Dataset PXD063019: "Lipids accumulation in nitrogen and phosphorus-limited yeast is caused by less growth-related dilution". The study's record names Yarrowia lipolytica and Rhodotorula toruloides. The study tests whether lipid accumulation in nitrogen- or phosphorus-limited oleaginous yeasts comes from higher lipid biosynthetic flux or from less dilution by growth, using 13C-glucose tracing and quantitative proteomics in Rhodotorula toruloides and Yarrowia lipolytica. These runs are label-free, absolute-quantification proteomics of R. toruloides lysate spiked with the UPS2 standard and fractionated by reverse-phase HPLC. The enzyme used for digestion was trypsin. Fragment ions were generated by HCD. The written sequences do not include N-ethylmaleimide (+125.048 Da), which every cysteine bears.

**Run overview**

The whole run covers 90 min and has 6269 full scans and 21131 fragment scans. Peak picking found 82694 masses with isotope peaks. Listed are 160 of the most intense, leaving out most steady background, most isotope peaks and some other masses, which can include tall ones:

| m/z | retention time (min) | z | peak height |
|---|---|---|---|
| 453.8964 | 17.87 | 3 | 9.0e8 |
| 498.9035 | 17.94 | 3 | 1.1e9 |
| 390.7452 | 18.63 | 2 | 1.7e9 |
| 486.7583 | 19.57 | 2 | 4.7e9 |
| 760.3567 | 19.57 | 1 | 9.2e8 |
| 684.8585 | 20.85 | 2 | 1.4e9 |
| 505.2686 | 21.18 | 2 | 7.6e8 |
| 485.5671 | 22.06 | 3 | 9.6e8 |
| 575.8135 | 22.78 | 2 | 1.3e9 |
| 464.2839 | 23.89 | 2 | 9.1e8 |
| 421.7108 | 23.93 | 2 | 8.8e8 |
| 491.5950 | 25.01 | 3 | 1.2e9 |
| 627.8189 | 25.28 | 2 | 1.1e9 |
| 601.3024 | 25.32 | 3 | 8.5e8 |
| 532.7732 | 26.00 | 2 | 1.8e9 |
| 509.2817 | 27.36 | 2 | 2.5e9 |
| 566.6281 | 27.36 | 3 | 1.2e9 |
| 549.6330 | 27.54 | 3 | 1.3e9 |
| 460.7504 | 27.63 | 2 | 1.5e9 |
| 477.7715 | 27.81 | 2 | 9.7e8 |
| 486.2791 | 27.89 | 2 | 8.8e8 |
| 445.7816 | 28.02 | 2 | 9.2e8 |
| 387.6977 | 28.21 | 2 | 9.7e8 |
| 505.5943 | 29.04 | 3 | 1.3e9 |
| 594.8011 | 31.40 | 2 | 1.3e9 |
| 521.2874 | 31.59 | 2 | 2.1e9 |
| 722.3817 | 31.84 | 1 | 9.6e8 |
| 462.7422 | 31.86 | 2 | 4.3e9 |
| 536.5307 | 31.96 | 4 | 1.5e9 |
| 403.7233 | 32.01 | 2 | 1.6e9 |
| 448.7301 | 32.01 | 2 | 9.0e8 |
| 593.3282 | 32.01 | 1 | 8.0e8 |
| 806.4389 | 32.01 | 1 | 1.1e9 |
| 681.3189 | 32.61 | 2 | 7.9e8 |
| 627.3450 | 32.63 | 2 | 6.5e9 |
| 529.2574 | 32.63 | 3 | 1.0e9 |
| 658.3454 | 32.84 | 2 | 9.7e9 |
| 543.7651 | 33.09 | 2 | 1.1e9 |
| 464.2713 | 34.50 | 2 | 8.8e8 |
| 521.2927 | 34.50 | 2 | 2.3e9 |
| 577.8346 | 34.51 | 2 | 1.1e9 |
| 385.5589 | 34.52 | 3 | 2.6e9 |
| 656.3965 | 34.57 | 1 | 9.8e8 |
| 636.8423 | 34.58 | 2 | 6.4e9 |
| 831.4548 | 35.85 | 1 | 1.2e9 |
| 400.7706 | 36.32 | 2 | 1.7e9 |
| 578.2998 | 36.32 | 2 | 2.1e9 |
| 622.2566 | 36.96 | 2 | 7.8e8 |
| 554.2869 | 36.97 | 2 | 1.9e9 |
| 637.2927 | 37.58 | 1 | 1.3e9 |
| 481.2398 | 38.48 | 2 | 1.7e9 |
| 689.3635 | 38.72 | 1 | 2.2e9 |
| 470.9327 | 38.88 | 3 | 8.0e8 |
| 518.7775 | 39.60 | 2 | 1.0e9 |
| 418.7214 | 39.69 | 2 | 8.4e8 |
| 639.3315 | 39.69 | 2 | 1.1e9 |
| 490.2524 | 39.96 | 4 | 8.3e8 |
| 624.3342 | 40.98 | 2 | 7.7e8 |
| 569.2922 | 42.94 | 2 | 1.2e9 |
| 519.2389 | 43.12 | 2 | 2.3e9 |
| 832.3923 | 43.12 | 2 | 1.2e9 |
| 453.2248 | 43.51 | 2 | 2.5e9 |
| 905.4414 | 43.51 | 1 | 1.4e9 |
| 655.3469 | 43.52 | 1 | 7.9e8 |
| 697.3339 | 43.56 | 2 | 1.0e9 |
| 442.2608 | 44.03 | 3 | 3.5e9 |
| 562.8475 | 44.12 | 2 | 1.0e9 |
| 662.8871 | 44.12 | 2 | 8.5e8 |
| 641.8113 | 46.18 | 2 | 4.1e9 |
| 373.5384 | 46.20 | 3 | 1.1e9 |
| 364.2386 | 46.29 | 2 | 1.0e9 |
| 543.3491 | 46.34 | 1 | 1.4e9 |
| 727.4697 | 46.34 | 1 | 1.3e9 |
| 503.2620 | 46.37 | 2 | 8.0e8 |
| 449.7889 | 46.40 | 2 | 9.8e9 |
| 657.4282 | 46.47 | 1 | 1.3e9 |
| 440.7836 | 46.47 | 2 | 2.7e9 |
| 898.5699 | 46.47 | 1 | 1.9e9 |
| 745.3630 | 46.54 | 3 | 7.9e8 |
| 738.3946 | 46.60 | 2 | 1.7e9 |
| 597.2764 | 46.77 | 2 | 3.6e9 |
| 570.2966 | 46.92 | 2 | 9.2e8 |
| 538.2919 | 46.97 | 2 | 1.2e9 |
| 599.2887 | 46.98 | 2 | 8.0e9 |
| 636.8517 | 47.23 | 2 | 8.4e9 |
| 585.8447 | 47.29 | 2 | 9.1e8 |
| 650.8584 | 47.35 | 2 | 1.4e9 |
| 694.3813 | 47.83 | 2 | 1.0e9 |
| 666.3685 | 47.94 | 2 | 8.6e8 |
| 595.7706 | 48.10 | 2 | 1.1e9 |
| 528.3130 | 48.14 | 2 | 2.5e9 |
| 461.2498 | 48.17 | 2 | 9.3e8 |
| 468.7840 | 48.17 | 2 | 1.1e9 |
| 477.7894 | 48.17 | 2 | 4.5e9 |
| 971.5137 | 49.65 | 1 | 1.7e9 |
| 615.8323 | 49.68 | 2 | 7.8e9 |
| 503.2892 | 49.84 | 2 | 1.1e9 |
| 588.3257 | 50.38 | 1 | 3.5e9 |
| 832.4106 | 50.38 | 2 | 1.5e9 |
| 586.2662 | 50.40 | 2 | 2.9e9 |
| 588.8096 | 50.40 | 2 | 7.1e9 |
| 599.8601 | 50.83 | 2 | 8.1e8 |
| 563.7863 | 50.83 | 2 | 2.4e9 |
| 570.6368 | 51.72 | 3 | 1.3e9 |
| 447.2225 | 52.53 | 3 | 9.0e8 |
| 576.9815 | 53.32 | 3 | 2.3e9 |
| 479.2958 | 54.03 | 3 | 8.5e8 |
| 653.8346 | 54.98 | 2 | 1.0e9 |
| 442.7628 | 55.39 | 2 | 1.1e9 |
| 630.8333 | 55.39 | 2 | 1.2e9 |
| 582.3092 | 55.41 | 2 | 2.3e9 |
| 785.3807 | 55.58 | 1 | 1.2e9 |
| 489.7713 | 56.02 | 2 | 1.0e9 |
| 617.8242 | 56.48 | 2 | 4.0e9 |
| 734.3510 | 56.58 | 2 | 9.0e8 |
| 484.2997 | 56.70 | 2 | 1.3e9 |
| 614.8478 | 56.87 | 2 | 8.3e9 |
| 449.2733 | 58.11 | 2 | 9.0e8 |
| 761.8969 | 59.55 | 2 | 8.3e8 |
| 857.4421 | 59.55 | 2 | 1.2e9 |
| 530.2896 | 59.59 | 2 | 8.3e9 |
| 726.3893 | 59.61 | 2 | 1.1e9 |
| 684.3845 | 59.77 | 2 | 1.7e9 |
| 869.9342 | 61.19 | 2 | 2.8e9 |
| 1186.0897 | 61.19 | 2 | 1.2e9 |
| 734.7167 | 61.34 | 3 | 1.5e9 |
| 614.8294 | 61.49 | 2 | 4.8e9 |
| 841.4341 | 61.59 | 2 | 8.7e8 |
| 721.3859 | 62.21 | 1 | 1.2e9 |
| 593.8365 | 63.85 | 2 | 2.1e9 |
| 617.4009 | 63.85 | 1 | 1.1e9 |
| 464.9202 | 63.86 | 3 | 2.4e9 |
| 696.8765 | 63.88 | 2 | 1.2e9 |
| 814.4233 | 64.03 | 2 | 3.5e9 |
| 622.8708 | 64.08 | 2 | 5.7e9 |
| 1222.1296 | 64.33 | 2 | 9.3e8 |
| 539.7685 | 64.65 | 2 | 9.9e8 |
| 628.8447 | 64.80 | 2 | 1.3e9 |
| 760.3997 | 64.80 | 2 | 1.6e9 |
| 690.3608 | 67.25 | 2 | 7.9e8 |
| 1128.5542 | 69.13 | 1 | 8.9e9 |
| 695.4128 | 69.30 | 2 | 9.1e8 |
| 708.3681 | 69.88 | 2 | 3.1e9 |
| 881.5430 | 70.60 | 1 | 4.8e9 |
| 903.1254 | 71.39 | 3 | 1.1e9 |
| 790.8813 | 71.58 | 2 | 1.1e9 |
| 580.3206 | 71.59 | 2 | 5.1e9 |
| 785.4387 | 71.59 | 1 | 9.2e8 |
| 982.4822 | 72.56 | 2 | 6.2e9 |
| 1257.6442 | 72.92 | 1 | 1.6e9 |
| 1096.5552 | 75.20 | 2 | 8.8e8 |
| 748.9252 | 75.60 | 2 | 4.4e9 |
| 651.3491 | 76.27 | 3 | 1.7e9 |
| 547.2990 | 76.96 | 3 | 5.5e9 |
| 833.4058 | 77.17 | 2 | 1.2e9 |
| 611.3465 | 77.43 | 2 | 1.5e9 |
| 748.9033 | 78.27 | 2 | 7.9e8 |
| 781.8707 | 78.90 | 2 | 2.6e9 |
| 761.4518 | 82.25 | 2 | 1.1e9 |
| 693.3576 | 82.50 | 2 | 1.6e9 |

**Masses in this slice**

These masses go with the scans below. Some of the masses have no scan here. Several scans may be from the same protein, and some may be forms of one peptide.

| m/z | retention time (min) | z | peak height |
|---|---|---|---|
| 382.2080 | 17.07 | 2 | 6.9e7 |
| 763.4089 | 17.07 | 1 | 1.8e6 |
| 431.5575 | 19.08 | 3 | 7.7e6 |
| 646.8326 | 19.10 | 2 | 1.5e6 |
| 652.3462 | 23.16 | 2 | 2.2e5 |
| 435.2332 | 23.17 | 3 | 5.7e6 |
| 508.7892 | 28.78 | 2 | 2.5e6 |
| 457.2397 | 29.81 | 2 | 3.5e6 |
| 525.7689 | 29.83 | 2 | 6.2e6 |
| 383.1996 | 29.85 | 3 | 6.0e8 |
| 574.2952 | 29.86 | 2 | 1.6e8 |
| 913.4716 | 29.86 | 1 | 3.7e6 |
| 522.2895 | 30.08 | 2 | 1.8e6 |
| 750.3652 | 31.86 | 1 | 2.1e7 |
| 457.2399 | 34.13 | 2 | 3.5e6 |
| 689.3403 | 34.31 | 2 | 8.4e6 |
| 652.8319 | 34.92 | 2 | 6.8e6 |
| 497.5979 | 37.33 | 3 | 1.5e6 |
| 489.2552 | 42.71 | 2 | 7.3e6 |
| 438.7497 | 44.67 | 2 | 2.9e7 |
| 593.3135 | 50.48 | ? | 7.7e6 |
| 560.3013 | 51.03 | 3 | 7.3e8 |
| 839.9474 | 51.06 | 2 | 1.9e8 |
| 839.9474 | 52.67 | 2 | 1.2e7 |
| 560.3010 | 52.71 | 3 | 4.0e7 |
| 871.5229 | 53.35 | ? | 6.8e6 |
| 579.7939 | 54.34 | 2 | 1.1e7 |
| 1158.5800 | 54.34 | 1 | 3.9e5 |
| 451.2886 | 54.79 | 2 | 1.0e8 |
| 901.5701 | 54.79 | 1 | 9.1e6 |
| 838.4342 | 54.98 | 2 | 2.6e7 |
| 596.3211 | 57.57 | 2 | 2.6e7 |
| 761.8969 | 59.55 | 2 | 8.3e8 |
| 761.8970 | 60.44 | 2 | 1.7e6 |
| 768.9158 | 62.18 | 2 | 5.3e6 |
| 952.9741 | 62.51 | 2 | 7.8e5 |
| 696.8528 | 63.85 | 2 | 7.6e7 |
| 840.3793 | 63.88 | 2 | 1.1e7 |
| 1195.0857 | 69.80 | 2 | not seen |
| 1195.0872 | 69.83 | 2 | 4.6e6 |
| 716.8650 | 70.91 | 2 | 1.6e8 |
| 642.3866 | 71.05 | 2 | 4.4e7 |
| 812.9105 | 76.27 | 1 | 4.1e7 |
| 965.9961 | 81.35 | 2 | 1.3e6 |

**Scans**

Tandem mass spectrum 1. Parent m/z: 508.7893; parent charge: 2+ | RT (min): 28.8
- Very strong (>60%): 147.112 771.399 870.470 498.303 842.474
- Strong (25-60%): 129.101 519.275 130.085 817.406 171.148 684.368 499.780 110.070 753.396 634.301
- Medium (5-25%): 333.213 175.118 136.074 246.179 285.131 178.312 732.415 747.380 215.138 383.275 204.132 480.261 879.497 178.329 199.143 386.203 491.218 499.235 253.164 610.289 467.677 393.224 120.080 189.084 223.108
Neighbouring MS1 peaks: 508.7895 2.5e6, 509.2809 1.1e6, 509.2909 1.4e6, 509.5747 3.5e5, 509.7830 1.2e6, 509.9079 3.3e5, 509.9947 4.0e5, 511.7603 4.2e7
Assigned peaks: 147.112 (y1+), 246.179 (y2+), 333.213 (y3+), 519.275 (y5+), 634.301 (y6+), 747.380 (y7+), 383.275 (b3+), 498.303 (b4+), 684.368 (b6+), 771.399 (b7+), 386.203 (b7++), 870.470 (b8+), 129.101 (y1-H2O+), 130.085 (y1-NH3+), 253.164 (b2-NH3+), 753.396 (b7-H2O+), 842.474 (a8+), 499.780 (prec-H2O++)
Proposed peptide: IRIDGESVK [confident, 99%]

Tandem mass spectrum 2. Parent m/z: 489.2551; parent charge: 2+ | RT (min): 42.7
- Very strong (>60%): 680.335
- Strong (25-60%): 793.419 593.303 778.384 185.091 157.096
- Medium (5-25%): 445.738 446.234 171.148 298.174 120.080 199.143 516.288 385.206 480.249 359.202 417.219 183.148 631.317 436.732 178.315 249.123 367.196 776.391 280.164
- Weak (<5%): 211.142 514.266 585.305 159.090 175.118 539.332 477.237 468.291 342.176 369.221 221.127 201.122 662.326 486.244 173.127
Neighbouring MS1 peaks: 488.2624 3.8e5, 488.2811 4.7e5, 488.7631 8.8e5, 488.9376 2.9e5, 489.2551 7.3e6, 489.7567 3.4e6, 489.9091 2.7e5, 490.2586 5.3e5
Assigned peaks: 175.118 (y1+), 359.202 (y3+), 446.234 (y4+), 593.303 (y5+), 680.335 (y6+), 793.419 (y7+), 445.738 (y8++), 185.091 (b2+), 298.174 (b3+), 385.206 (b4+), 342.176 (y3-NH3+), 662.326 (y6-H2O+), 776.391 (y7-NH3+), 436.732 (y8-H2O++), 280.164 (b3-H2O+), 367.196 (b4-H2O+), 514.266 (b5-H2O+), 157.096 (a2+), 480.249 (prec-H2O++), 173.127 (int LS-CO), 183.148 (int PL-CO), 201.122 (int LS), 211.142 (int PL), 120.080 (Imm-F)
Proposed peptide: SPLSFSPSR [confident, 99%]

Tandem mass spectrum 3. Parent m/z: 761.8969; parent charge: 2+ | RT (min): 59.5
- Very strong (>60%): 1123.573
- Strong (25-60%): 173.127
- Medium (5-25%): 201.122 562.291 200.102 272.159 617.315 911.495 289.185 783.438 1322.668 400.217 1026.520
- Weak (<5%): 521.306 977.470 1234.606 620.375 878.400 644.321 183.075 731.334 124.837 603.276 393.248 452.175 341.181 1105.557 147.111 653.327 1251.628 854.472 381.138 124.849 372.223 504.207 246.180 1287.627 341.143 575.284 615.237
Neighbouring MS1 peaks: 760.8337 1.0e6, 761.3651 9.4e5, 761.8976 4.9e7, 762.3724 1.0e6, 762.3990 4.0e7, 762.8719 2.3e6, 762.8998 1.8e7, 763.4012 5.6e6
Assigned peaks: 147.111 (y1+), 246.180 (y2+), 393.248 (y3+), 521.306 (y4+), 620.375 (y5+), 783.438 (y6+), 854.472 (y7+), 911.495 (y8+), 1026.520 (y9+), 1123.573 (y10+), 562.291 (y10++), 1251.628 (y11+), 1322.668 (y12+), 201.122 (b2+), 272.159 (b3+), 400.217 (b4+), 1105.557 (y10-H2O+), 1234.606 (y11-NH3+), 617.315 (y11-H2O++), 653.327 (y12-NH3++), 173.127 (a2+), 372.223 (a4+), 200.102 (int AQ), 341.143 (int QPD), 504.207 (int PDGAY), 603.276 (int PDGAYV)
Proposed peptide: SIAQPDGAYVQFVK [confident, 99%]

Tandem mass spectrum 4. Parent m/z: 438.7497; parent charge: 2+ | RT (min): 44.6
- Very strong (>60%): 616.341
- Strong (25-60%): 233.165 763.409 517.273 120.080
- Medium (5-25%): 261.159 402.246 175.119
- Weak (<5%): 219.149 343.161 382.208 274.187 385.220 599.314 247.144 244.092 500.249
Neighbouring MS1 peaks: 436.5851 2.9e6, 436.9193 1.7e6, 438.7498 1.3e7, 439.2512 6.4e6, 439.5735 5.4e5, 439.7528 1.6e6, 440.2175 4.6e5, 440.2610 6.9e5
Assigned peaks: 175.119 (y1+), 274.187 (y2+), 402.246 (y3+), 517.273 (y4+), 616.341 (y5+), 763.409 (y6+), 382.208 (y6++), 261.159 (b2+), 385.220 (y3-NH3+), 500.249 (y4-NH3+), 599.314 (y5-NH3+), 233.165 (a2+), 219.149 (int FV-CO), 244.092 (int DQ), 247.144 (int FV), 343.161 (int VDQ), 120.080 (Imm-F)
Proposed peptide: LFVDQVR [confident, 99%]

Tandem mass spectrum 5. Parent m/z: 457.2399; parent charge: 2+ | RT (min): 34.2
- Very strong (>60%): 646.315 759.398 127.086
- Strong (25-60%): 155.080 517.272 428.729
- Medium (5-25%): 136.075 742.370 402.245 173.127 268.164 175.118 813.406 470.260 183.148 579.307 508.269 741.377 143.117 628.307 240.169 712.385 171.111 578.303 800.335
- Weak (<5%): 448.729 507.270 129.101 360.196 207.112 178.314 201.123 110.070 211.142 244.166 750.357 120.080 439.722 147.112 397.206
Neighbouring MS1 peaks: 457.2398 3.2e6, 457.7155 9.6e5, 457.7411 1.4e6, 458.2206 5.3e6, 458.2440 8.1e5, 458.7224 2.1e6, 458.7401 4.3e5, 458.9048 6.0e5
Assigned peaks: 175.118 (y1+), 402.245 (y3+), 517.272 (y4+), 646.315 (y5+), 759.398 (y6+), 428.729 (y7++), 155.080 (b2+), 268.164 (b3+), 397.206 (b4+), 628.307 (y5-H2O+), 742.370 (y6-NH3+), 127.086 (a2+), 240.169 (a3+), 448.729 (prec-NH3++), 183.148 (int PL-CO), 211.142 (int PL)
Proposed peptide: GPLEDNLR [confident, 99%]

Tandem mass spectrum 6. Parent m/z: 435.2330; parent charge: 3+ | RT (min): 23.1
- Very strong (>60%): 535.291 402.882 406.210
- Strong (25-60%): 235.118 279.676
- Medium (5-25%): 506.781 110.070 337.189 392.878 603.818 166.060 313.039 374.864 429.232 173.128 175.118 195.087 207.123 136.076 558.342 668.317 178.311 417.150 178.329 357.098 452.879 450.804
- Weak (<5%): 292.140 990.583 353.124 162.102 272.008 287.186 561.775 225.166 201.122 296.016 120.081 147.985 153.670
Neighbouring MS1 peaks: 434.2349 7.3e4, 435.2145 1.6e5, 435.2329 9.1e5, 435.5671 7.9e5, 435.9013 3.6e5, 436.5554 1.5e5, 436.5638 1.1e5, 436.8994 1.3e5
Assigned peaks: 175.118 (y1+), 558.342 (y4+), 279.676 (y4++), 337.189 (y5++), 506.781 (y8++), 535.291 (y9++), 603.818 (y10++), 402.882 (y10+++), 235.118 (b2+), 292.140 (b3+), 207.123 (a2+), 429.232 (prec-H2O+++), 195.087 (int HG), 110.070 (Imm-H)
Proposed peptide: PHGPLEDNLRR [confident, 99%]

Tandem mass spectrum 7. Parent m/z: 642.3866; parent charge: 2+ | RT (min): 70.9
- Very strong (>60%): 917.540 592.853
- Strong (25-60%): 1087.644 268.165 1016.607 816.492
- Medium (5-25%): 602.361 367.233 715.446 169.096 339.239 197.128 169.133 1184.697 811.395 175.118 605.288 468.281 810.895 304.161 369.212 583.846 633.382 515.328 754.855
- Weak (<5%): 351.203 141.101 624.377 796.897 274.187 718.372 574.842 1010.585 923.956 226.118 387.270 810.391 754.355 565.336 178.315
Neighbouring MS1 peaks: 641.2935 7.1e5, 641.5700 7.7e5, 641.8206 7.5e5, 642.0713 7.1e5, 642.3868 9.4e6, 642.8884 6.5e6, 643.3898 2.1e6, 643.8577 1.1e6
Assigned peaks: 175.118 (y1+), 274.187 (y2+), 387.270 (y3+), 515.328 (y4+), 602.361 (y5+), 715.446 (y6+), 816.492 (y7+), 917.540 (y8+), 1016.607 (y9+), 1087.644 (y10+), 1184.697 (y11+), 592.853 (y11++), 197.128 (b2+), 268.165 (b3+), 367.233 (b4+), 468.281 (b5+), 1010.585 (b10+), 583.846 (y11-H2O++), 169.133 (a2+), 339.239 (a4+), 633.382 (prec-H2O++), 141.101 (int PA-CO), 169.096 (int PA), 369.212 (int PAVT)
Proposed peptide: VPAVTTLSQLVR [confident, 99%]

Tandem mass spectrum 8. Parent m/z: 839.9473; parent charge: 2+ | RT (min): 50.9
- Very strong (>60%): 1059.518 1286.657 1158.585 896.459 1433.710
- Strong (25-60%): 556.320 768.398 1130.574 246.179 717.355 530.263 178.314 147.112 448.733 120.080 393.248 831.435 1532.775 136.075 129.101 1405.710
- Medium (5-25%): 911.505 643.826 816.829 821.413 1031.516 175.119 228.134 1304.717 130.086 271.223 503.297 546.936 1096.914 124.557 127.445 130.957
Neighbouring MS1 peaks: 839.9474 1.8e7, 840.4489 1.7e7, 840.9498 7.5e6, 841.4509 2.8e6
Against scan 3, the neutral mass is about 156.10 Da heavier. Recurring here: scan 3's y1+, y2+, y3+ and y8+. Moved by the same mass: that scan's b4+ to 556.320 (b5+ here).
Assigned peaks: 147.112 (y1+), 246.179 (y2+), 393.248 (y3+), 911.505 (y8+), 556.320 (b5+), 768.398 (b7+), 896.459 (b9+), 448.733 (b9++), 1059.518 (b10+), 530.263 (b10++), 1158.585 (b11+), 1286.657 (b12+), 643.826 (b12++), 1433.710 (b13+), 717.355 (b13++), 1532.775 (b14+), 129.101 (y1-H2O+), 130.086 (y1-NH3+), 503.297 (y4-H2O+), 1405.710 (a13+), 831.435 (prec-NH3++), 228.134 (int VQ), 120.080 (Imm-F), 136.075 (Imm-Y)
Proposed peptide: RSIAQPDGAYVQFVK [confident, 99%]

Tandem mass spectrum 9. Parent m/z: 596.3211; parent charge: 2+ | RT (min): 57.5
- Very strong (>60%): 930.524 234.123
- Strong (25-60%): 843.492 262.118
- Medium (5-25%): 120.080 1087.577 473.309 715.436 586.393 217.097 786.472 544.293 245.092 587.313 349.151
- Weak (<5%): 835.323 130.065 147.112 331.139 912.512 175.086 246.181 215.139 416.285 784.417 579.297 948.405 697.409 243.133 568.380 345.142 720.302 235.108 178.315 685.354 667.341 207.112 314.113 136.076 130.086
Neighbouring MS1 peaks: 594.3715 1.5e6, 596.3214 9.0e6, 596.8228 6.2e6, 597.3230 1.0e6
Assigned peaks: 147.112 (y1+), 246.181 (y2+), 416.285 (y4+), 473.309 (y5+), 586.393 (y6+), 715.436 (y7+), 786.472 (y8+), 843.492 (y9+), 930.524 (y10+), 262.118 (b2+), 349.151 (b3+), 130.086 (y1-NH3+), 912.512 (y10-H2O+), 245.092 (b2-NH3+), 331.139 (b3-H2O+), 234.123 (a2+), 587.313 (prec-H2O++), 207.112 (int FS-CO), 215.139 (int EI-CO), 217.097 (int FS-H2O), 235.108 (int FS), 243.133 (int EI), 345.142 (int SGAE), 120.080 (Imm-F)
Proposed peptide: NFSGAEIGGLVK [confident, 99%]

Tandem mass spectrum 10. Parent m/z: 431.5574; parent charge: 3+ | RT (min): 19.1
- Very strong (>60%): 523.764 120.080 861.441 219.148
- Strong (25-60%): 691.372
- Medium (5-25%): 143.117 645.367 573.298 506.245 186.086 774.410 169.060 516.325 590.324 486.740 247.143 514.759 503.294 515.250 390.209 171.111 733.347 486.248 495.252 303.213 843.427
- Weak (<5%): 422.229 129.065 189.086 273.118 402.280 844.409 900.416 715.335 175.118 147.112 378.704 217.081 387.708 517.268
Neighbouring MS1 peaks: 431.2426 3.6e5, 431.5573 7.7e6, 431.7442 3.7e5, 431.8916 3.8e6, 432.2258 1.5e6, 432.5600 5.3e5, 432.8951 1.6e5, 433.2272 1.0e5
Assigned peaks: 147.112 (y1+), 303.213 (y2+), 402.280 (y3+), 516.325 (y4+), 645.367 (y5+), 774.410 (y6+), 387.708 (y6++), 861.441 (y7+), 495.252 (y8++), 523.764 (y9++), 573.298 (y10++), 247.143 (b2+), 378.704 (y6-H2O++), 843.427 (y7-H2O+), 844.409 (y7-NH3+), 486.248 (y8-H2O++), 486.740 (y8-NH3++), 514.759 (y9-H2O++), 515.250 (y9-NH3++), 219.148 (a2+), 186.086 (int GQ), 189.086 (int SE-CO), 217.081 (int SE), 273.118 (int GQS), 120.080 (Imm-F)
Proposed peptide: FVGQSEENVRK [confident, 99%]

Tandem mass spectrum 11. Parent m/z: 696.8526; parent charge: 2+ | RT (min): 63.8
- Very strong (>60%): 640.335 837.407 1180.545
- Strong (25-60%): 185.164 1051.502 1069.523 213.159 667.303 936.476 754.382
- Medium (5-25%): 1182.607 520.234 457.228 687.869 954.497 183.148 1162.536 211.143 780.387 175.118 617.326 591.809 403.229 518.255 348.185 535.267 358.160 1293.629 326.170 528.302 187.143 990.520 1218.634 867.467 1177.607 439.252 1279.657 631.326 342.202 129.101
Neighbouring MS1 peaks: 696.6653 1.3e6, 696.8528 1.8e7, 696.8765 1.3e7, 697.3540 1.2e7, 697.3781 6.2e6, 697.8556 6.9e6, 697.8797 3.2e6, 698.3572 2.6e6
Assigned peaks: 348.185 (y3+), 520.234 (y5+), 667.303 (y6+), 780.387 (y7+), 837.407 (y8+), 936.476 (y9+), 1051.502 (y10+), 1180.545 (y11+), 1293.629 (y12+), 213.159 (b2+), 342.202 (b3+), 457.228 (b4+), 129.101 (y1-H2O+), 1162.536 (y11-H2O+), 185.164 (a2+), 358.160 (int LED)
Proposed peptide: VLEDVGLFGDSNK [confident, 99%]
Likely also present: LPIDSLHVDLDR (2+, m/z 696.88): 175.118 (y1+), 211.143 (b2+), 403.229 (y3+), 439.252 (b4+), 518.255 (y4+), 617.326 (y5+), 754.382 (y6+), 867.467 (y7+), 954.497 (y8+), 990.520 (b9+), 1069.523 (y9+), 1182.607 (y10+), 1218.634 (b11+), 1279.657 (y11+)

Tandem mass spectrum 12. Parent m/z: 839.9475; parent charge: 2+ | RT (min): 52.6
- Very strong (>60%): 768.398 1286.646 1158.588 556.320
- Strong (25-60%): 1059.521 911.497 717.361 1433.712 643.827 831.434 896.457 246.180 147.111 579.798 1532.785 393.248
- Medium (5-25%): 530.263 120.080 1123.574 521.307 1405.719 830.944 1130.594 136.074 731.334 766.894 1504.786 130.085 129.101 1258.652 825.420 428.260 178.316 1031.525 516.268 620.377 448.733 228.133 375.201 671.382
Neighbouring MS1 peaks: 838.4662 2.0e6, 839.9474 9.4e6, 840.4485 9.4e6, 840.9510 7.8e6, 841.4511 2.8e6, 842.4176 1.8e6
Same precursor as scan 8, but 2 min later. Shared peaks include that scan's b12++, b13+, b13++, b14+, y1+, y2+, y3+ and y8+.
Assigned peaks: 147.111 (y1+), 246.180 (y2+), 393.248 (y3+), 521.307 (y4+), 620.377 (y5+), 911.497 (y8+), 1123.574 (y10+), 428.260 (b4+), 556.320 (b5+), 768.398 (b7+), 825.420 (b8+), 896.457 (b9+), 448.733 (b9++), 1059.521 (b10+), 530.263 (b10++), 1158.588 (b11+), 579.798 (b11++), 1286.646 (b12+), 643.827 (b12++), 1433.712 (b13+), 717.361 (b13++), 1532.785 (b14+), 766.894 (b14++), 129.101 (y1-H2O+), 130.085 (y1-NH3+), 1504.786 (y14-H2O+), 1031.525 (a10+), 1130.594 (a11+), 1258.652 (a12+), 1405.719 (a13+), 830.944 (prec-H2O++), 831.434 (prec-NH3++), 228.133 (int VQ), 375.201 (int VQF), 120.080 (Imm-F), 136.074 (Imm-Y)
Proposed peptide: RSIAQPDGAYVQFVK [confident, 99%]

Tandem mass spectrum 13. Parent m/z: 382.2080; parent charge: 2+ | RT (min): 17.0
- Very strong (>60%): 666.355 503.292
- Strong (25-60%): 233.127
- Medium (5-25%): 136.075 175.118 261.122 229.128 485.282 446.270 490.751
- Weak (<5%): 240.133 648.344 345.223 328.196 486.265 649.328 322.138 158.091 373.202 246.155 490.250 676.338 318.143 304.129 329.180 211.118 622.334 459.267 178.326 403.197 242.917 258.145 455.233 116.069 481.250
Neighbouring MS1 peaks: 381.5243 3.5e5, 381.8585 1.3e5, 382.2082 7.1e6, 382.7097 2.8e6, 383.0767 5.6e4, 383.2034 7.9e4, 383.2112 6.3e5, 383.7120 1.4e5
Assigned peaks: 175.118 (y1+), 246.155 (y2+), 345.223 (y3+), 446.270 (y4+), 503.292 (y5+), 666.355 (y6+), 261.122 (b2+), 318.143 (b3+), 158.091 (y1-NH3+), 229.128 (y2-NH3+), 328.196 (y3-NH3+), 485.282 (y5-H2O+), 486.265 (y5-NH3+), 648.344 (y6-H2O+), 649.328 (y6-NH3+), 233.127 (a2+), 373.202 (prec-H2O++), 240.133 (int GTV-H2O), 258.145 (int GTV), 304.129 (int YGT-H2O), 322.138 (int YGT), 329.180 (int GTVA), 136.075 (Imm-Y)
Proposed peptide: PYGTVAR [confident, 99%]

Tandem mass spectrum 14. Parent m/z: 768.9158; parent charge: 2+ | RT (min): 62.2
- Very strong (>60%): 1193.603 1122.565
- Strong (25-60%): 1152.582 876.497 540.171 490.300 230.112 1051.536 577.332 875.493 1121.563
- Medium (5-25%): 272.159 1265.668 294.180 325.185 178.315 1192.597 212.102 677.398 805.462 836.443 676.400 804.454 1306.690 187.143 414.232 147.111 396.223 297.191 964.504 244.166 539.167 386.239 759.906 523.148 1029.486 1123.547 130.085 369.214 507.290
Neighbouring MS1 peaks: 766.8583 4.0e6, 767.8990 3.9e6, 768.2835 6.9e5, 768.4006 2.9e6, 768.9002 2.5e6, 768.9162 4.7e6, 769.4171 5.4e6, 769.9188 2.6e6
Assigned peaks: 147.111 (y1+), 507.290 (y4+), 836.443 (y7+), 964.504 (y8+), 1051.536 (y9+), 1152.582 (y10+), 1265.668 (y11+), 272.159 (b3+), 130.085 (y1-NH3+), 244.166 (a3+), 759.906 (prec-H2O++)
Proposed peptide: TGILTSQTEVNFVK [confident, 98%]

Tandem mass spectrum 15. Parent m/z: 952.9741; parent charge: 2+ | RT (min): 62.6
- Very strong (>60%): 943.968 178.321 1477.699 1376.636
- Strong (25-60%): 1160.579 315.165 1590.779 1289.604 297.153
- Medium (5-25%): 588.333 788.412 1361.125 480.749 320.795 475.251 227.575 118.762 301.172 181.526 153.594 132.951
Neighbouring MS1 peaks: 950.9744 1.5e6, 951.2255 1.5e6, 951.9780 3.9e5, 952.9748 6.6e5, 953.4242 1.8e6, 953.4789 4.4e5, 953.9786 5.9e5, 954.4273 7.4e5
Assigned peaks: 475.251 (y4+), 588.333 (y5+), 788.412 (y7+), 1160.579 (y11+), 1289.604 (y12+), 1376.636 (y13+), 1477.699 (y14+), 1590.779 (y15+), 315.165 (b3+), 297.153 (b3-H2O+), 943.968 (prec-H2O++)
Proposed peptide: QSVLTSESADVAELAQEK [fairly confident, 90%]

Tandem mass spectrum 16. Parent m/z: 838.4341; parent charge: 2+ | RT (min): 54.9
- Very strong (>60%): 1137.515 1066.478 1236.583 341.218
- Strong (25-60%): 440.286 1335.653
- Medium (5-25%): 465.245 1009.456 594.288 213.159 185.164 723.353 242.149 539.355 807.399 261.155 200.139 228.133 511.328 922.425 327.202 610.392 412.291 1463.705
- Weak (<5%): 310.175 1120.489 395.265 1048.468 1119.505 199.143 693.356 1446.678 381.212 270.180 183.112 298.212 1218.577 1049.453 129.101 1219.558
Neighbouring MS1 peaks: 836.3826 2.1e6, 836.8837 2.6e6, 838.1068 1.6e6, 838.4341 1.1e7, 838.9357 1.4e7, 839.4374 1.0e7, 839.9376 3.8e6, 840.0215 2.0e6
Assigned peaks: 261.155 (y2+), 465.245 (y4+), 594.288 (y5+), 693.356 (y6+), 807.399 (y7+), 922.425 (y8+), 1009.456 (y9+), 1066.478 (y10+), 1137.515 (y11+), 1236.583 (y12+), 1335.653 (y13+), 1463.705 (y14+), 213.159 (b2+), 341.218 (b3+), 440.286 (b4+), 539.355 (b5+), 610.392 (b6+), 129.101 (y1-H2O+), 1048.468 (y10-H2O+), 1049.453 (y10-NH3+), 1119.505 (y11-H2O+), 1120.489 (y11-NH3+), 1218.577 (y12-H2O+), 1219.558 (y12-NH3+), 1446.678 (y14-NH3+), 723.353 (y14-H2O++), 185.164 (a2+), 412.291 (a4+), 199.143 (int VV), 200.139 (int QV-CO), 228.133 (int QV), 242.149 (int LQ), 270.180 (int VVA), 327.202 (int QVV)
Proposed peptide: VLQVVAGSDNVEGFNK [confident, 99%]

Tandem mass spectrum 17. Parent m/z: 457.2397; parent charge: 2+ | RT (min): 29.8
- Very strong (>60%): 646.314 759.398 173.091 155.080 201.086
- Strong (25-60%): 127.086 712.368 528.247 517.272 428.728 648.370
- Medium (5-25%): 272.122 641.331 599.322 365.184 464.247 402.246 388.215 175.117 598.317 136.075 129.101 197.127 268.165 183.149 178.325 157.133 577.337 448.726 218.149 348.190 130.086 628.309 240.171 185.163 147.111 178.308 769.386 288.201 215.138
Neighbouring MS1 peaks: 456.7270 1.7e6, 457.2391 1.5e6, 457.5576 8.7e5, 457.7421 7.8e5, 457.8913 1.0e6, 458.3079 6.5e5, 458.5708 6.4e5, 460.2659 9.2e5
Same precursor as scan 5, but 4 min earlier. The peaks in common include scan 5's b2+, b3+, y1+, y3+, y4+, y5+, y6+ and y7++.
Assigned peaks: 175.117 (y1+), 288.201 (y2+), 402.246 (y3+), 517.272 (y4+), 646.314 (y5+), 759.398 (y6+), 428.728 (y7++), 155.080 (b2+), 268.165 (b3+), 628.309 (y5-H2O+), 127.086 (a2+), 240.171 (a3+), 448.726 (prec-NH3++)
Proposed peptide: GPLEDNLR [confident, 99%]

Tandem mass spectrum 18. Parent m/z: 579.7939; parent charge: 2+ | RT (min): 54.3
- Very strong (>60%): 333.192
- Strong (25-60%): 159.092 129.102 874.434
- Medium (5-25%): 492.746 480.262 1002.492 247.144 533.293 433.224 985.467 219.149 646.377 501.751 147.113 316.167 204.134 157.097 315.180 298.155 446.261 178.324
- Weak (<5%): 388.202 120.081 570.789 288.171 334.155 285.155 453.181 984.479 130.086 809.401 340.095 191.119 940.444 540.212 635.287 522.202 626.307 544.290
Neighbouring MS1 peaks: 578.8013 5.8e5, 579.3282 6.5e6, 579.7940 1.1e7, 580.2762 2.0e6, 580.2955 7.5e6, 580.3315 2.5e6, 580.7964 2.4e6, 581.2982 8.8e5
Assigned peaks: 147.113 (y1+), 204.134 (y2+), 446.261 (y4+), 533.293 (y5+), 646.377 (y6+), 874.434 (y7+), 1002.492 (y8+), 501.751 (y8++), 157.097 (b2+), 285.155 (b3+), 130.086 (y1-NH3+), 315.180 (y6-NH3++), 984.479 (y8-H2O+), 985.467 (y8-NH3+), 492.746 (y8-H2O++), 129.102 (a2+), 570.789 (prec-H2O++)
Proposed peptide: GVQCLSLEGK [confident, 99%]

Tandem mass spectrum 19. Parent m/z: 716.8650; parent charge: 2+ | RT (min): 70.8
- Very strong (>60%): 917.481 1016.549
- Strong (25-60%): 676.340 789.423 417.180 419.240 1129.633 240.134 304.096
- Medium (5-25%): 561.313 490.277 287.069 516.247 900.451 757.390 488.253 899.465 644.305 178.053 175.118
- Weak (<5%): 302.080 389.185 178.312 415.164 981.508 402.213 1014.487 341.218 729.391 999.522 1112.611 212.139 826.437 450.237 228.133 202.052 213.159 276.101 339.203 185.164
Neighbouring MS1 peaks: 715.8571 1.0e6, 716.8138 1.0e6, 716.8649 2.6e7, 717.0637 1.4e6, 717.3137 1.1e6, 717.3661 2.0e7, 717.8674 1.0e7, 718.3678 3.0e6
Assigned peaks: -
Proposed peptide: none found

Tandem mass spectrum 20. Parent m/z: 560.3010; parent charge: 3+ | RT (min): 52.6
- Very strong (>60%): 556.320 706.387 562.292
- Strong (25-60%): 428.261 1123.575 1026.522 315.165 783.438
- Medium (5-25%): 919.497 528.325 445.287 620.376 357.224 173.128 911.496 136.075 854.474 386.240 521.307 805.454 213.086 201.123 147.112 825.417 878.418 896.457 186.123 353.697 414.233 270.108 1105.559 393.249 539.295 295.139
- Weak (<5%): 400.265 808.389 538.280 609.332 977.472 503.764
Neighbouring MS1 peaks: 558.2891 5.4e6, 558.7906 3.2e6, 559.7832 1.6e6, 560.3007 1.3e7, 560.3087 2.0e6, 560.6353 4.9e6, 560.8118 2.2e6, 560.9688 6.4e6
The same neutral mass as scan 12, in a different charge state and at about the same time. Shared peaks include scan 12's b8+, b9+, y1+, y3+, y4+, y5+, y8+ and y10+.
Assigned peaks: 147.112 (y1+), 393.249 (y3+), 521.307 (y4+), 620.376 (y5+), 783.438 (y6+), 854.474 (y7+), 911.496 (y8+), 1026.522 (y9+), 1123.575 (y10+), 562.292 (y10++), 357.224 (b3+), 428.261 (b4+), 556.320 (b5+), 825.417 (b8+), 896.457 (b9+), 1105.559 (y10-H2O+), 539.295 (b5-NH3+), 808.389 (b8-NH3+), 400.265 (a4+), 528.325 (a5+), 173.128 (int SI-CO), 201.123 (int SI), 213.086 (int PD), 270.108 (int PDG), 136.075 (Imm-Y)
Proposed peptide: RSIAQPDGAYVQFVK [confident, 99%]

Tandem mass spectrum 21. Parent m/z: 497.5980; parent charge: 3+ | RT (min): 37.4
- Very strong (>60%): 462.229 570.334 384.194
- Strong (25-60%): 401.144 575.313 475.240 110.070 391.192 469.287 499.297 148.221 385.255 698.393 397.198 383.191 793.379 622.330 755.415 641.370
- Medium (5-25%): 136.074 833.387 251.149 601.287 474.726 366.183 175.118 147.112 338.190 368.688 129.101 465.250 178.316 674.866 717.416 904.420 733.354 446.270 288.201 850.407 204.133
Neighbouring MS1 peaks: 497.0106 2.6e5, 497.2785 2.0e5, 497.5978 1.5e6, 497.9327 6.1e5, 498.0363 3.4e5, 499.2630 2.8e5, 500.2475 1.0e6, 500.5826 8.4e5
Assigned peaks: 175.118 (y1+), 288.201 (y2+), 385.255 (y3+), 499.297 (y4+), 570.334 (y5+), 641.370 (y6+), 698.393 (y7+), 755.415 (y8+), 251.149 (b2+), 622.330 (b6+), 368.688 (b7++), 397.198 (b8++), 850.407 (b9+), 833.387 (b9-NH3+), 904.420 (b10-NH3+), 110.070 (Imm-H)
Proposed peptide: HLLGSNNGGAANPLR [confident, 99%]

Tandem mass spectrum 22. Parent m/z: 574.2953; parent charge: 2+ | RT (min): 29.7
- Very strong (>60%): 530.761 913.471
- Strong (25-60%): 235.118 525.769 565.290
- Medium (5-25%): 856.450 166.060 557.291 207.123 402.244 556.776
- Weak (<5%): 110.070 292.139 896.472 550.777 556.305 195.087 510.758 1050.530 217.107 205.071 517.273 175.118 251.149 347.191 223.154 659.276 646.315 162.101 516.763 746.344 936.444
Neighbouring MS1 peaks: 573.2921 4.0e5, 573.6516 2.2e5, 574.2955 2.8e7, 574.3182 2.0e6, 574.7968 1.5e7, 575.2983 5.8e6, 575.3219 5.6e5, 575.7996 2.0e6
Compared with scan 6, this peptide measures about 156.10 Da lighter. Shared peaks include that scan's b2+, b3+ and y1+. Shifted by that mass, divided by the ion's charge: that scan's y4+ to 402.244 (y3+ here), y10++ to 525.769 (y9++ here).
Assigned peaks: 175.118 (y1+), 402.244 (y3+), 517.273 (y4+), 646.315 (y5+), 856.450 (y7+), 913.471 (y8+), 1050.530 (y9+), 525.769 (y9++), 235.118 (b2+), 292.139 (b3+), 746.344 (b7+), 516.763 (y9-H2O++), 217.107 (b2-H2O+), 207.123 (a2+), 565.290 (prec-H2O++), 195.087 (int HG), 110.070 (Imm-H)
Proposed peptide: PHGPLEDNLR [confident, 99%]

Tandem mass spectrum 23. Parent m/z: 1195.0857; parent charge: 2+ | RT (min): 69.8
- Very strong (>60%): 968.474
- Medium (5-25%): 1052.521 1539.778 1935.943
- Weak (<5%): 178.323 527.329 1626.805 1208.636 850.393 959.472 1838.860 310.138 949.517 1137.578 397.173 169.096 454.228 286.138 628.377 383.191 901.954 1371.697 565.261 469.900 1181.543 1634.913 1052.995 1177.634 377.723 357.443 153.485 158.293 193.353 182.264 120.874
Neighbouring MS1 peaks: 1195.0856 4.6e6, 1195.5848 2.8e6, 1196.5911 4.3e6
Assigned peaks: 527.329 (y5+), 628.377 (y6+), 949.517 (y9+), 1137.578 (y11+), 1208.636 (y12+), 1371.697 (y13+), 1539.778 (y15+), 1626.805 (y16+), 1935.943 (y19+), 968.474 (y19++), 1052.521 (y21++), 286.138 (b3+), 383.191 (b4+), 454.228 (b5+), 850.393 (b9+), 1181.543 (b12+), 959.472 (y19-H2O++), 169.096 (int PA), 310.138 (int PPD), 397.173 (int PPDS), 565.261 (int PAPPDS)
Proposed peptide: DGLPAPPDSPAYASTSAYTPAALR [confident, 99%]

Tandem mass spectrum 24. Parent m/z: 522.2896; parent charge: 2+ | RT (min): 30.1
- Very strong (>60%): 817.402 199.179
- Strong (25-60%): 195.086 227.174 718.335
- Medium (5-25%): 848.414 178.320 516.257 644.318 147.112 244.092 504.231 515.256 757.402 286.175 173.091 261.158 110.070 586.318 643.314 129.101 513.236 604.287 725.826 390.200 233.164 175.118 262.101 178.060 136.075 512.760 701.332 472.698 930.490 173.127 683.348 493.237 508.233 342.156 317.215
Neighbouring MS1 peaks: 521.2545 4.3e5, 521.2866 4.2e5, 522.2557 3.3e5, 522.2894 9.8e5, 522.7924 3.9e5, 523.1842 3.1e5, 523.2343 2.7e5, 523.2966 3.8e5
Assigned peaks: 147.112 (y1+), 604.287 (y5+), 718.335 (y6+), 817.402 (y7+), 930.490 (y8+), 227.174 (b2+), 129.101 (y1-H2O+), 199.179 (a2+)
Proposed peptide: LIVNAEEQK [confident, 99%]

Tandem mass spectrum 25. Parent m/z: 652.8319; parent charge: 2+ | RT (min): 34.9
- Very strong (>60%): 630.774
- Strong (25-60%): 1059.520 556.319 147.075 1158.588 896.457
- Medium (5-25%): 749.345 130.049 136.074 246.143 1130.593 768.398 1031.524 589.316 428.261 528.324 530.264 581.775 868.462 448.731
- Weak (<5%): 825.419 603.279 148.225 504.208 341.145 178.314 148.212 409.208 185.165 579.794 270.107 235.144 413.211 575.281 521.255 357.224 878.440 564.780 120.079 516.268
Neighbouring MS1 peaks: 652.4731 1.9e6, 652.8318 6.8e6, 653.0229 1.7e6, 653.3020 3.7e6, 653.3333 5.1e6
Against scan 8, this peptide measures about 374.23 Da lighter. The peaks in common include that scan's b5+, b7+, b9+, b9++, b10+, b10++ and b11+.
Assigned peaks: 147.075 (y1+), 246.143 (y2+), 409.208 (y3+), 749.345 (y7+), 357.224 (b3+), 428.261 (b4+), 556.319 (b5+), 768.398 (b7+), 825.419 (b8+), 413.211 (b8++), 896.457 (b9+), 448.731 (b9++), 1059.520 (b10+), 530.264 (b10++), 1158.588 (b11+), 579.794 (b11++), 130.049 (y1-NH3+), 878.440 (b9-H2O+), 521.255 (b10-H2O++), 528.324 (a5+), 868.462 (a9+), 1031.524 (a10+), 1130.593 (a11+), 270.107 (int PDG), 341.145 (int QPD), 504.208 (int PDGAY), 603.279 (int PDGAYV), 136.074 (Imm-Y)
Proposed peptide: RSIAQPDGAYVQ [confident, 99%]

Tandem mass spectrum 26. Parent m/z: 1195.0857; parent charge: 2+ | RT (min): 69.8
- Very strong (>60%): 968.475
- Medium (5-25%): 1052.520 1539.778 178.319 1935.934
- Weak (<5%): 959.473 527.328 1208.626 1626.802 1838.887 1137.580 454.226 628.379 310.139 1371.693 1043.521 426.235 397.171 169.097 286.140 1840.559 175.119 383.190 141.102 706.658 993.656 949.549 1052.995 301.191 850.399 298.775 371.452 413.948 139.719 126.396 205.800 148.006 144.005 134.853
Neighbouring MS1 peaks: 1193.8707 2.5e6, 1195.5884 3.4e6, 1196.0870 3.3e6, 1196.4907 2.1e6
Same precursor as scan 23 and at about the same time. The peaks in common include that scan's y11+, y12+, y13+, y15+, y16+, y19+, y19++ and y21++.
Assigned peaks: 175.119 (y1+), 527.328 (y5+), 628.379 (y6+), 1137.580 (y11+), 1208.626 (y12+), 1371.693 (y13+), 1539.778 (y15+), 1626.802 (y16+), 1838.887 (y18+), 1935.934 (y19+), 968.475 (y19++), 1052.520 (y21++), 286.140 (b3+), 383.190 (b4+), 454.226 (b5+), 850.399 (b9+), 959.473 (y19-H2O++), 1043.521 (y21-H2O++), 426.235 (a5+), 141.102 (int PA-CO), 169.097 (int PA), 310.139 (int PPD), 397.171 (int PPDS)
Proposed peptide: DGLPAPPDSPAYASTSAYTPAALR [confident, 99%]

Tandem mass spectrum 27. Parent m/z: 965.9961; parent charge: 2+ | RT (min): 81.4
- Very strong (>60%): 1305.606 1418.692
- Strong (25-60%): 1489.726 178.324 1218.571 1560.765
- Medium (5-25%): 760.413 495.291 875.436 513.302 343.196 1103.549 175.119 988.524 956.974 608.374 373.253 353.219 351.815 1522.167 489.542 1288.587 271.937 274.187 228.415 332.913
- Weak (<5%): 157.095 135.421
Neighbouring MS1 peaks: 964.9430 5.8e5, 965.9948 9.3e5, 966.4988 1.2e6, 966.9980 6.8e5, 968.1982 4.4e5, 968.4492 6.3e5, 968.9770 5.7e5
Assigned peaks: 175.119 (y1+), 274.187 (y2+), 373.253 (y3+), 760.413 (y6+), 875.436 (y7+), 988.524 (y8+), 1103.549 (y9+), 1218.571 (y10+), 1305.606 (y11+), 1418.692 (y12+), 1489.726 (y13+), 1560.765 (y14+), 157.095 (b2+), 513.302 (b6+), 1288.587 (y11-NH3+), 353.219 (b4-H2O+), 495.291 (b6-H2O+), 608.374 (b7-H2O+), 343.196 (int GTLA)
Proposed peptide: VGTLAALSDDIDQMQVVR [confident, 99%]

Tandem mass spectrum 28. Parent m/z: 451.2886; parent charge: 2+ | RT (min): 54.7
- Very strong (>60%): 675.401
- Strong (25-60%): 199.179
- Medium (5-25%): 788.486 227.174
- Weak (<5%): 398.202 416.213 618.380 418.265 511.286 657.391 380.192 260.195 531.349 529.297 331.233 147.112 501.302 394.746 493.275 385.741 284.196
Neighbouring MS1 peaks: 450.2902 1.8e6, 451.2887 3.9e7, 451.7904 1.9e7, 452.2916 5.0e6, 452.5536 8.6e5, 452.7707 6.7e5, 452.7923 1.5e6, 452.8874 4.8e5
Assigned peaks: 147.112 (y1+), 260.195 (y2+), 331.233 (y3+), 418.265 (y4+), 531.349 (y5+), 618.380 (y6+), 675.401 (y7+), 788.486 (y8+), 394.746 (y8++), 227.174 (b2+), 284.196 (b3+), 657.391 (y7-H2O+), 385.741 (y8-H2O++), 199.179 (a2+)
Proposed peptide: LLGSLSAIK [confident, 99%]

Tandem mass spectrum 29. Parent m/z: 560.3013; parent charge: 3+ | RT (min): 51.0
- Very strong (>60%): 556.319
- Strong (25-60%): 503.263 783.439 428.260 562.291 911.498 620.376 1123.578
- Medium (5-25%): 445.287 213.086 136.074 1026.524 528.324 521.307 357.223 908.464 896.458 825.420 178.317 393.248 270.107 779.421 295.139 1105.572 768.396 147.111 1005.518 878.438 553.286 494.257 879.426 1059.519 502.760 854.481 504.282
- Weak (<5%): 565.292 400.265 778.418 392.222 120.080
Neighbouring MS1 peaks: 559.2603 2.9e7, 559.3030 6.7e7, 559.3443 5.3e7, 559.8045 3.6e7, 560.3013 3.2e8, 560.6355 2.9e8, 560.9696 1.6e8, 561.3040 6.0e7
The same precursor as scan 20, but 2 min earlier. The peaks in common include scan 20's y4+, y5+, y6+, y7+, y8+, y9+, y10+ and y10++.
Assigned peaks: 147.111 (y1+), 393.248 (y3+), 521.307 (y4+), 620.376 (y5+), 783.439 (y6+), 392.222 (y6++), 854.481 (y7+), 911.498 (y8+), 1026.524 (y9+), 1123.578 (y10+), 562.291 (y10++), 357.223 (b3+), 428.260 (b4+), 556.319 (b5+), 768.396 (b7+), 825.420 (b8+), 896.458 (b9+), 1059.519 (b10+), 504.282 (y4-NH3+), 1105.572 (y10-H2O+), 553.286 (y10-H2O++), 879.426 (b9-NH3+), 400.265 (a4+), 528.324 (a5+), 213.086 (int PD), 270.107 (int PDG), 120.080 (Imm-F), 136.074 (Imm-Y)
Proposed peptide: RSIAQPDGAYVQFVK [confident, 99%]

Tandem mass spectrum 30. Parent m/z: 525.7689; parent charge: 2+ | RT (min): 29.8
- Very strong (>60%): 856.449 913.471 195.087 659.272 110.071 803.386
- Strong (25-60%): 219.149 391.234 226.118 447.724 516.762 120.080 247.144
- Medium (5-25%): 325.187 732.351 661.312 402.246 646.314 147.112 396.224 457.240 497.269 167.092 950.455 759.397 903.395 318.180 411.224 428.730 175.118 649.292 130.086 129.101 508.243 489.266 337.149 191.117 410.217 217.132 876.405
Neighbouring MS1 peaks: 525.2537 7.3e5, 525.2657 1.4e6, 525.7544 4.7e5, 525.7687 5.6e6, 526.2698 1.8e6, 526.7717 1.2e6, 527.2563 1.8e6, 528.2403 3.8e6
Compared with scan 22, this peptide measures about 97.05 Da lighter. Shared peaks include scan 22's y1+, y3+, y5+, y7+ and y8+. Moved by the same mass: scan 22's b3+ to 195.087 (b2+ here), b7+ to 649.292 (b6+ here).
Assigned peaks: 175.118 (y1+), 402.246 (y3+), 646.314 (y5+), 759.397 (y6+), 856.449 (y7+), 428.730 (y7++), 913.471 (y8+), 457.240 (y8++), 195.087 (b2+), 649.292 (b6+), 167.092 (a2+), 516.762 (prec-H2O++), 110.071 (Imm-H)
Proposed peptide: HGPLEDNLR [confident, 99%]

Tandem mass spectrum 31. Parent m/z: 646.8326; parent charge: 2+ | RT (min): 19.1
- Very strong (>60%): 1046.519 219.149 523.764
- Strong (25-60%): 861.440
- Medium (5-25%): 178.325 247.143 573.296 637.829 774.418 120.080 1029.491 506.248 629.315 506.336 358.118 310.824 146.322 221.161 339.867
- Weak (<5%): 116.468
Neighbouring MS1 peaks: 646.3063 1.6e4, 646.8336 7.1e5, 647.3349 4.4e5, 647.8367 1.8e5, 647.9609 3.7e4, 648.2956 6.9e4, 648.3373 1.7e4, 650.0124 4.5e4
The same neutral mass as scan 10, in a different charge state and at about the same time. Recurring here: scan 10's b2+, y7+, y9++ and y10++.
Assigned peaks: 861.440 (y7+), 1046.519 (y9+), 523.764 (y9++), 573.296 (y10++), 247.143 (b2+), 1029.491 (y9-NH3+), 219.149 (a2+), 637.829 (prec-H2O++), 120.080 (Imm-F)
Proposed peptide: FVGQSEENVRK [fairly confident, 90%]

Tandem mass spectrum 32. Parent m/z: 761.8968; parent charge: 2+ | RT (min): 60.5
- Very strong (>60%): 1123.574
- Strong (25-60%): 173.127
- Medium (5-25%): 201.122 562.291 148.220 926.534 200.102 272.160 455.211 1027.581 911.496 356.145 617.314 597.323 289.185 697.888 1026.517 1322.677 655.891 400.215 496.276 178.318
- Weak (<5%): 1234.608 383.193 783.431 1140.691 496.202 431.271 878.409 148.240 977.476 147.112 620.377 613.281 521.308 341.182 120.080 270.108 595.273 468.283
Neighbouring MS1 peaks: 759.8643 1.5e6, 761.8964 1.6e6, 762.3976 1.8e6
The same precursor as scan 3. The peaks in common include scan 3's y4+, y5+, y6+, y8+, y9+, y10+, y10++ and y12+.
Assigned peaks: 147.112 (y1+), 521.308 (y4+), 620.377 (y5+), 783.431 (y6+), 911.496 (y8+), 1026.517 (y9+), 1123.574 (y10+), 562.291 (y10++), 1322.677 (y12+), 201.122 (b2+), 272.160 (b3+), 400.215 (b4+), 1234.608 (y11-NH3+), 617.314 (y11-H2O++), 383.193 (b4-NH3+), 595.273 (b6-NH3+), 173.127 (a2+), 200.102 (int AQ), 270.108 (int PDG), 120.080 (Imm-F)
Proposed peptide: SIAQPDGAYVQFVK [confident, 99%]

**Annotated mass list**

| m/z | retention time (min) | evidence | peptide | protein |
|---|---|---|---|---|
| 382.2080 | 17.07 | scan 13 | PYGTVAR | Uncharacterized protein (A0A0K3C9G5) |
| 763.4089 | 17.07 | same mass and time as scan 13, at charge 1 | PYGTVAR | Uncharacterized protein (A0A0K3C9G5) |
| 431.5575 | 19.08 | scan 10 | FVGQSEENVRK | Vesicular-fusion protein SEC18 (A0A0K3CPB9) |
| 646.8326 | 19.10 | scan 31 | FVGQSEENVRK | Vesicular-fusion protein SEC18 (A0A0K3CPB9) |
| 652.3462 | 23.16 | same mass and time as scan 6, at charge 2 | PHGPLEDNLRR | Uncharacterized protein (A0A0K3C9G5) |
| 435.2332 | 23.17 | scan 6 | PHGPLEDNLRR | Uncharacterized protein (A0A0K3C9G5) |
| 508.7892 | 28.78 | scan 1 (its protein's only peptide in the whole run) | IRIDGESVK | deoxyhypusine synthase (A0A0K3CSD5) (rests on one peptide) |
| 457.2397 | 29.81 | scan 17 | GPLEDNLR | Uncharacterized protein (A0A0K3C9G5) |
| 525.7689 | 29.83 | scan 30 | HGPLEDNLR | Uncharacterized protein (A0A0K3C9G5) |
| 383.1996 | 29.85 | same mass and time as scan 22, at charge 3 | PHGPLEDNLR | Uncharacterized protein (A0A0K3C9G5) |
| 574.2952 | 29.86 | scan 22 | PHGPLEDNLR | Uncharacterized protein (A0A0K3C9G5) |
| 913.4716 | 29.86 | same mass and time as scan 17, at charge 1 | GPLEDNLR | Uncharacterized protein (A0A0K3C9G5) |
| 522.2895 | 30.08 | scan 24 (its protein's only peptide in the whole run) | LIVNAEEQK | BY PROTMAP: gi|647399027|emb|CDR43391.1| RHTO0S08e01288g1_1 [Rhodosporidium toruloides] (A0A0K3CEB5) (rests on one peptide) |
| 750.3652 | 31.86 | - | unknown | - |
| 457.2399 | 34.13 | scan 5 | GPLEDNLR | Uncharacterized protein (A0A0K3C9G5) |
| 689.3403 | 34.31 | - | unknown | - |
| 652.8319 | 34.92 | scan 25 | RSIAQPDGAYVQ | Uncharacterized protein (A0A0K3C9G5) |
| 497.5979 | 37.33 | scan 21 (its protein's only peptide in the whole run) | HLLGSNNGGAANPLR | DNA polymerase eta (A0A061ARN0) (rests on one peptide) |
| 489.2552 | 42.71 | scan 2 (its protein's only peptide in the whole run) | SPLSFSPSR | Uncharacterized protein (A0A2T0AGJ6) (rests on one peptide) |
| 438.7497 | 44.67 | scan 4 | LFVDQVR | Vesicular-fusion protein SEC18 (A0A0K3CPB9) |
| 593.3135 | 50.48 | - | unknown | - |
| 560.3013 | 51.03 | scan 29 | RSIAQPDGAYVQFVK | Uncharacterized protein (A0A0K3C9G5) |
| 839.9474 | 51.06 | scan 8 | RSIAQPDGAYVQFVK | Uncharacterized protein (A0A0K3C9G5) |
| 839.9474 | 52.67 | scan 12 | RSIAQPDGAYVQFVK | Uncharacterized protein (A0A0K3C9G5) |
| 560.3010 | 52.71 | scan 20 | RSIAQPDGAYVQFVK | Uncharacterized protein (A0A0K3C9G5) |
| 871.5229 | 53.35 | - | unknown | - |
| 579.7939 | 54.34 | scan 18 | GVQCLSLEGK | Vesicular-fusion protein SEC18 (A0A0K3CPB9) |
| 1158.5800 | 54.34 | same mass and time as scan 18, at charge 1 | GVQCLSLEGK | Vesicular-fusion protein SEC18 (A0A0K3CPB9) |
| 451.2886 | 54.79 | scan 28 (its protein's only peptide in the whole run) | LLGSLSAIK | Mitochondrial import inner membrane translocase subunit (A0A061AW40) (rests on one peptide) |
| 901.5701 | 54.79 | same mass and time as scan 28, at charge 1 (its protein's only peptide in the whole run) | LLGSLSAIK | Mitochondrial import inner membrane translocase subunit (A0A061AW40) (rests on one peptide) |
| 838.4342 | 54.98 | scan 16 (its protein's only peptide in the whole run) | VLQVVAGSDNVEGFNK | Phosphotransferase family protein (A0A0K3CCB8) (rests on one peptide) |
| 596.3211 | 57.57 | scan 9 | NFSGAEIGGLVK | Vesicular-fusion protein SEC18 (A0A0K3CPB9) |
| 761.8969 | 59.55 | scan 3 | SIAQPDGAYVQFVK | Uncharacterized protein (A0A0K3C9G5) |
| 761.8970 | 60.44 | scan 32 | SIAQPDGAYVQFVK | Uncharacterized protein (A0A0K3C9G5) |
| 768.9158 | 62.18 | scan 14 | TGILTSQTEVNFVK | Vesicular-fusion protein SEC18 (A0A0K3CPB9) |
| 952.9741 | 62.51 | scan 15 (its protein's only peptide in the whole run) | QSVLTSESADVAELAQEK | Nucleic acid-binding protein (A0A0K3CML8) (rests on one peptide) |
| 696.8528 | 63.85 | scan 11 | VLEDVGLFGDSNK | Vesicular-fusion protein SEC18 (A0A0K3CPB9) |
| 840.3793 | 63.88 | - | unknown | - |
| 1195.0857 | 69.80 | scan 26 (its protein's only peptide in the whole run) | DGLPAPPDSPAYASTSAYTPAALR | Capsular associated protein (A0A0K3CCT8) (rests on one peptide) |
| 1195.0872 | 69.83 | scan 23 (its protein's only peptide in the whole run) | DGLPAPPDSPAYASTSAYTPAALR | Capsular associated protein (A0A0K3CCT8) (rests on one peptide) |
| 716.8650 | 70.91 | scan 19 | unknown | - |
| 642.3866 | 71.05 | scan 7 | VPAVTTLSQLVR | Vesicular-fusion protein SEC18 (A0A0K3CPB9) |
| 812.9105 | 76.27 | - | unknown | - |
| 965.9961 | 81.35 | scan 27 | VGTLAALSDDIDQMQVVR | Vesicular-fusion protein SEC18 (A0A0K3CPB9) |

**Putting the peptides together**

- Scans 3, 5, 6, 8, 12, 13, 17, 20, 22, 25, 29, 30 and 32: 8 peptides of Uncharacterized protein (FGENESH: predicted gene_2.205, A0A0K3C9G5). These scans cover residues 125-131 and 188-213 of its 219 residues.
- Scans 4, 7, 9, 10, 11, 14, 18, 27 and 31: 8 peptides of Vesicular-fusion protein SEC18 (FGENESH: predicted gene_17.193, A0A0K3CPB9). These scans cover residues 227-236, 244-257, 363-373, 504-515, 528-545, 590-596 and 734-758 of its 821 residues.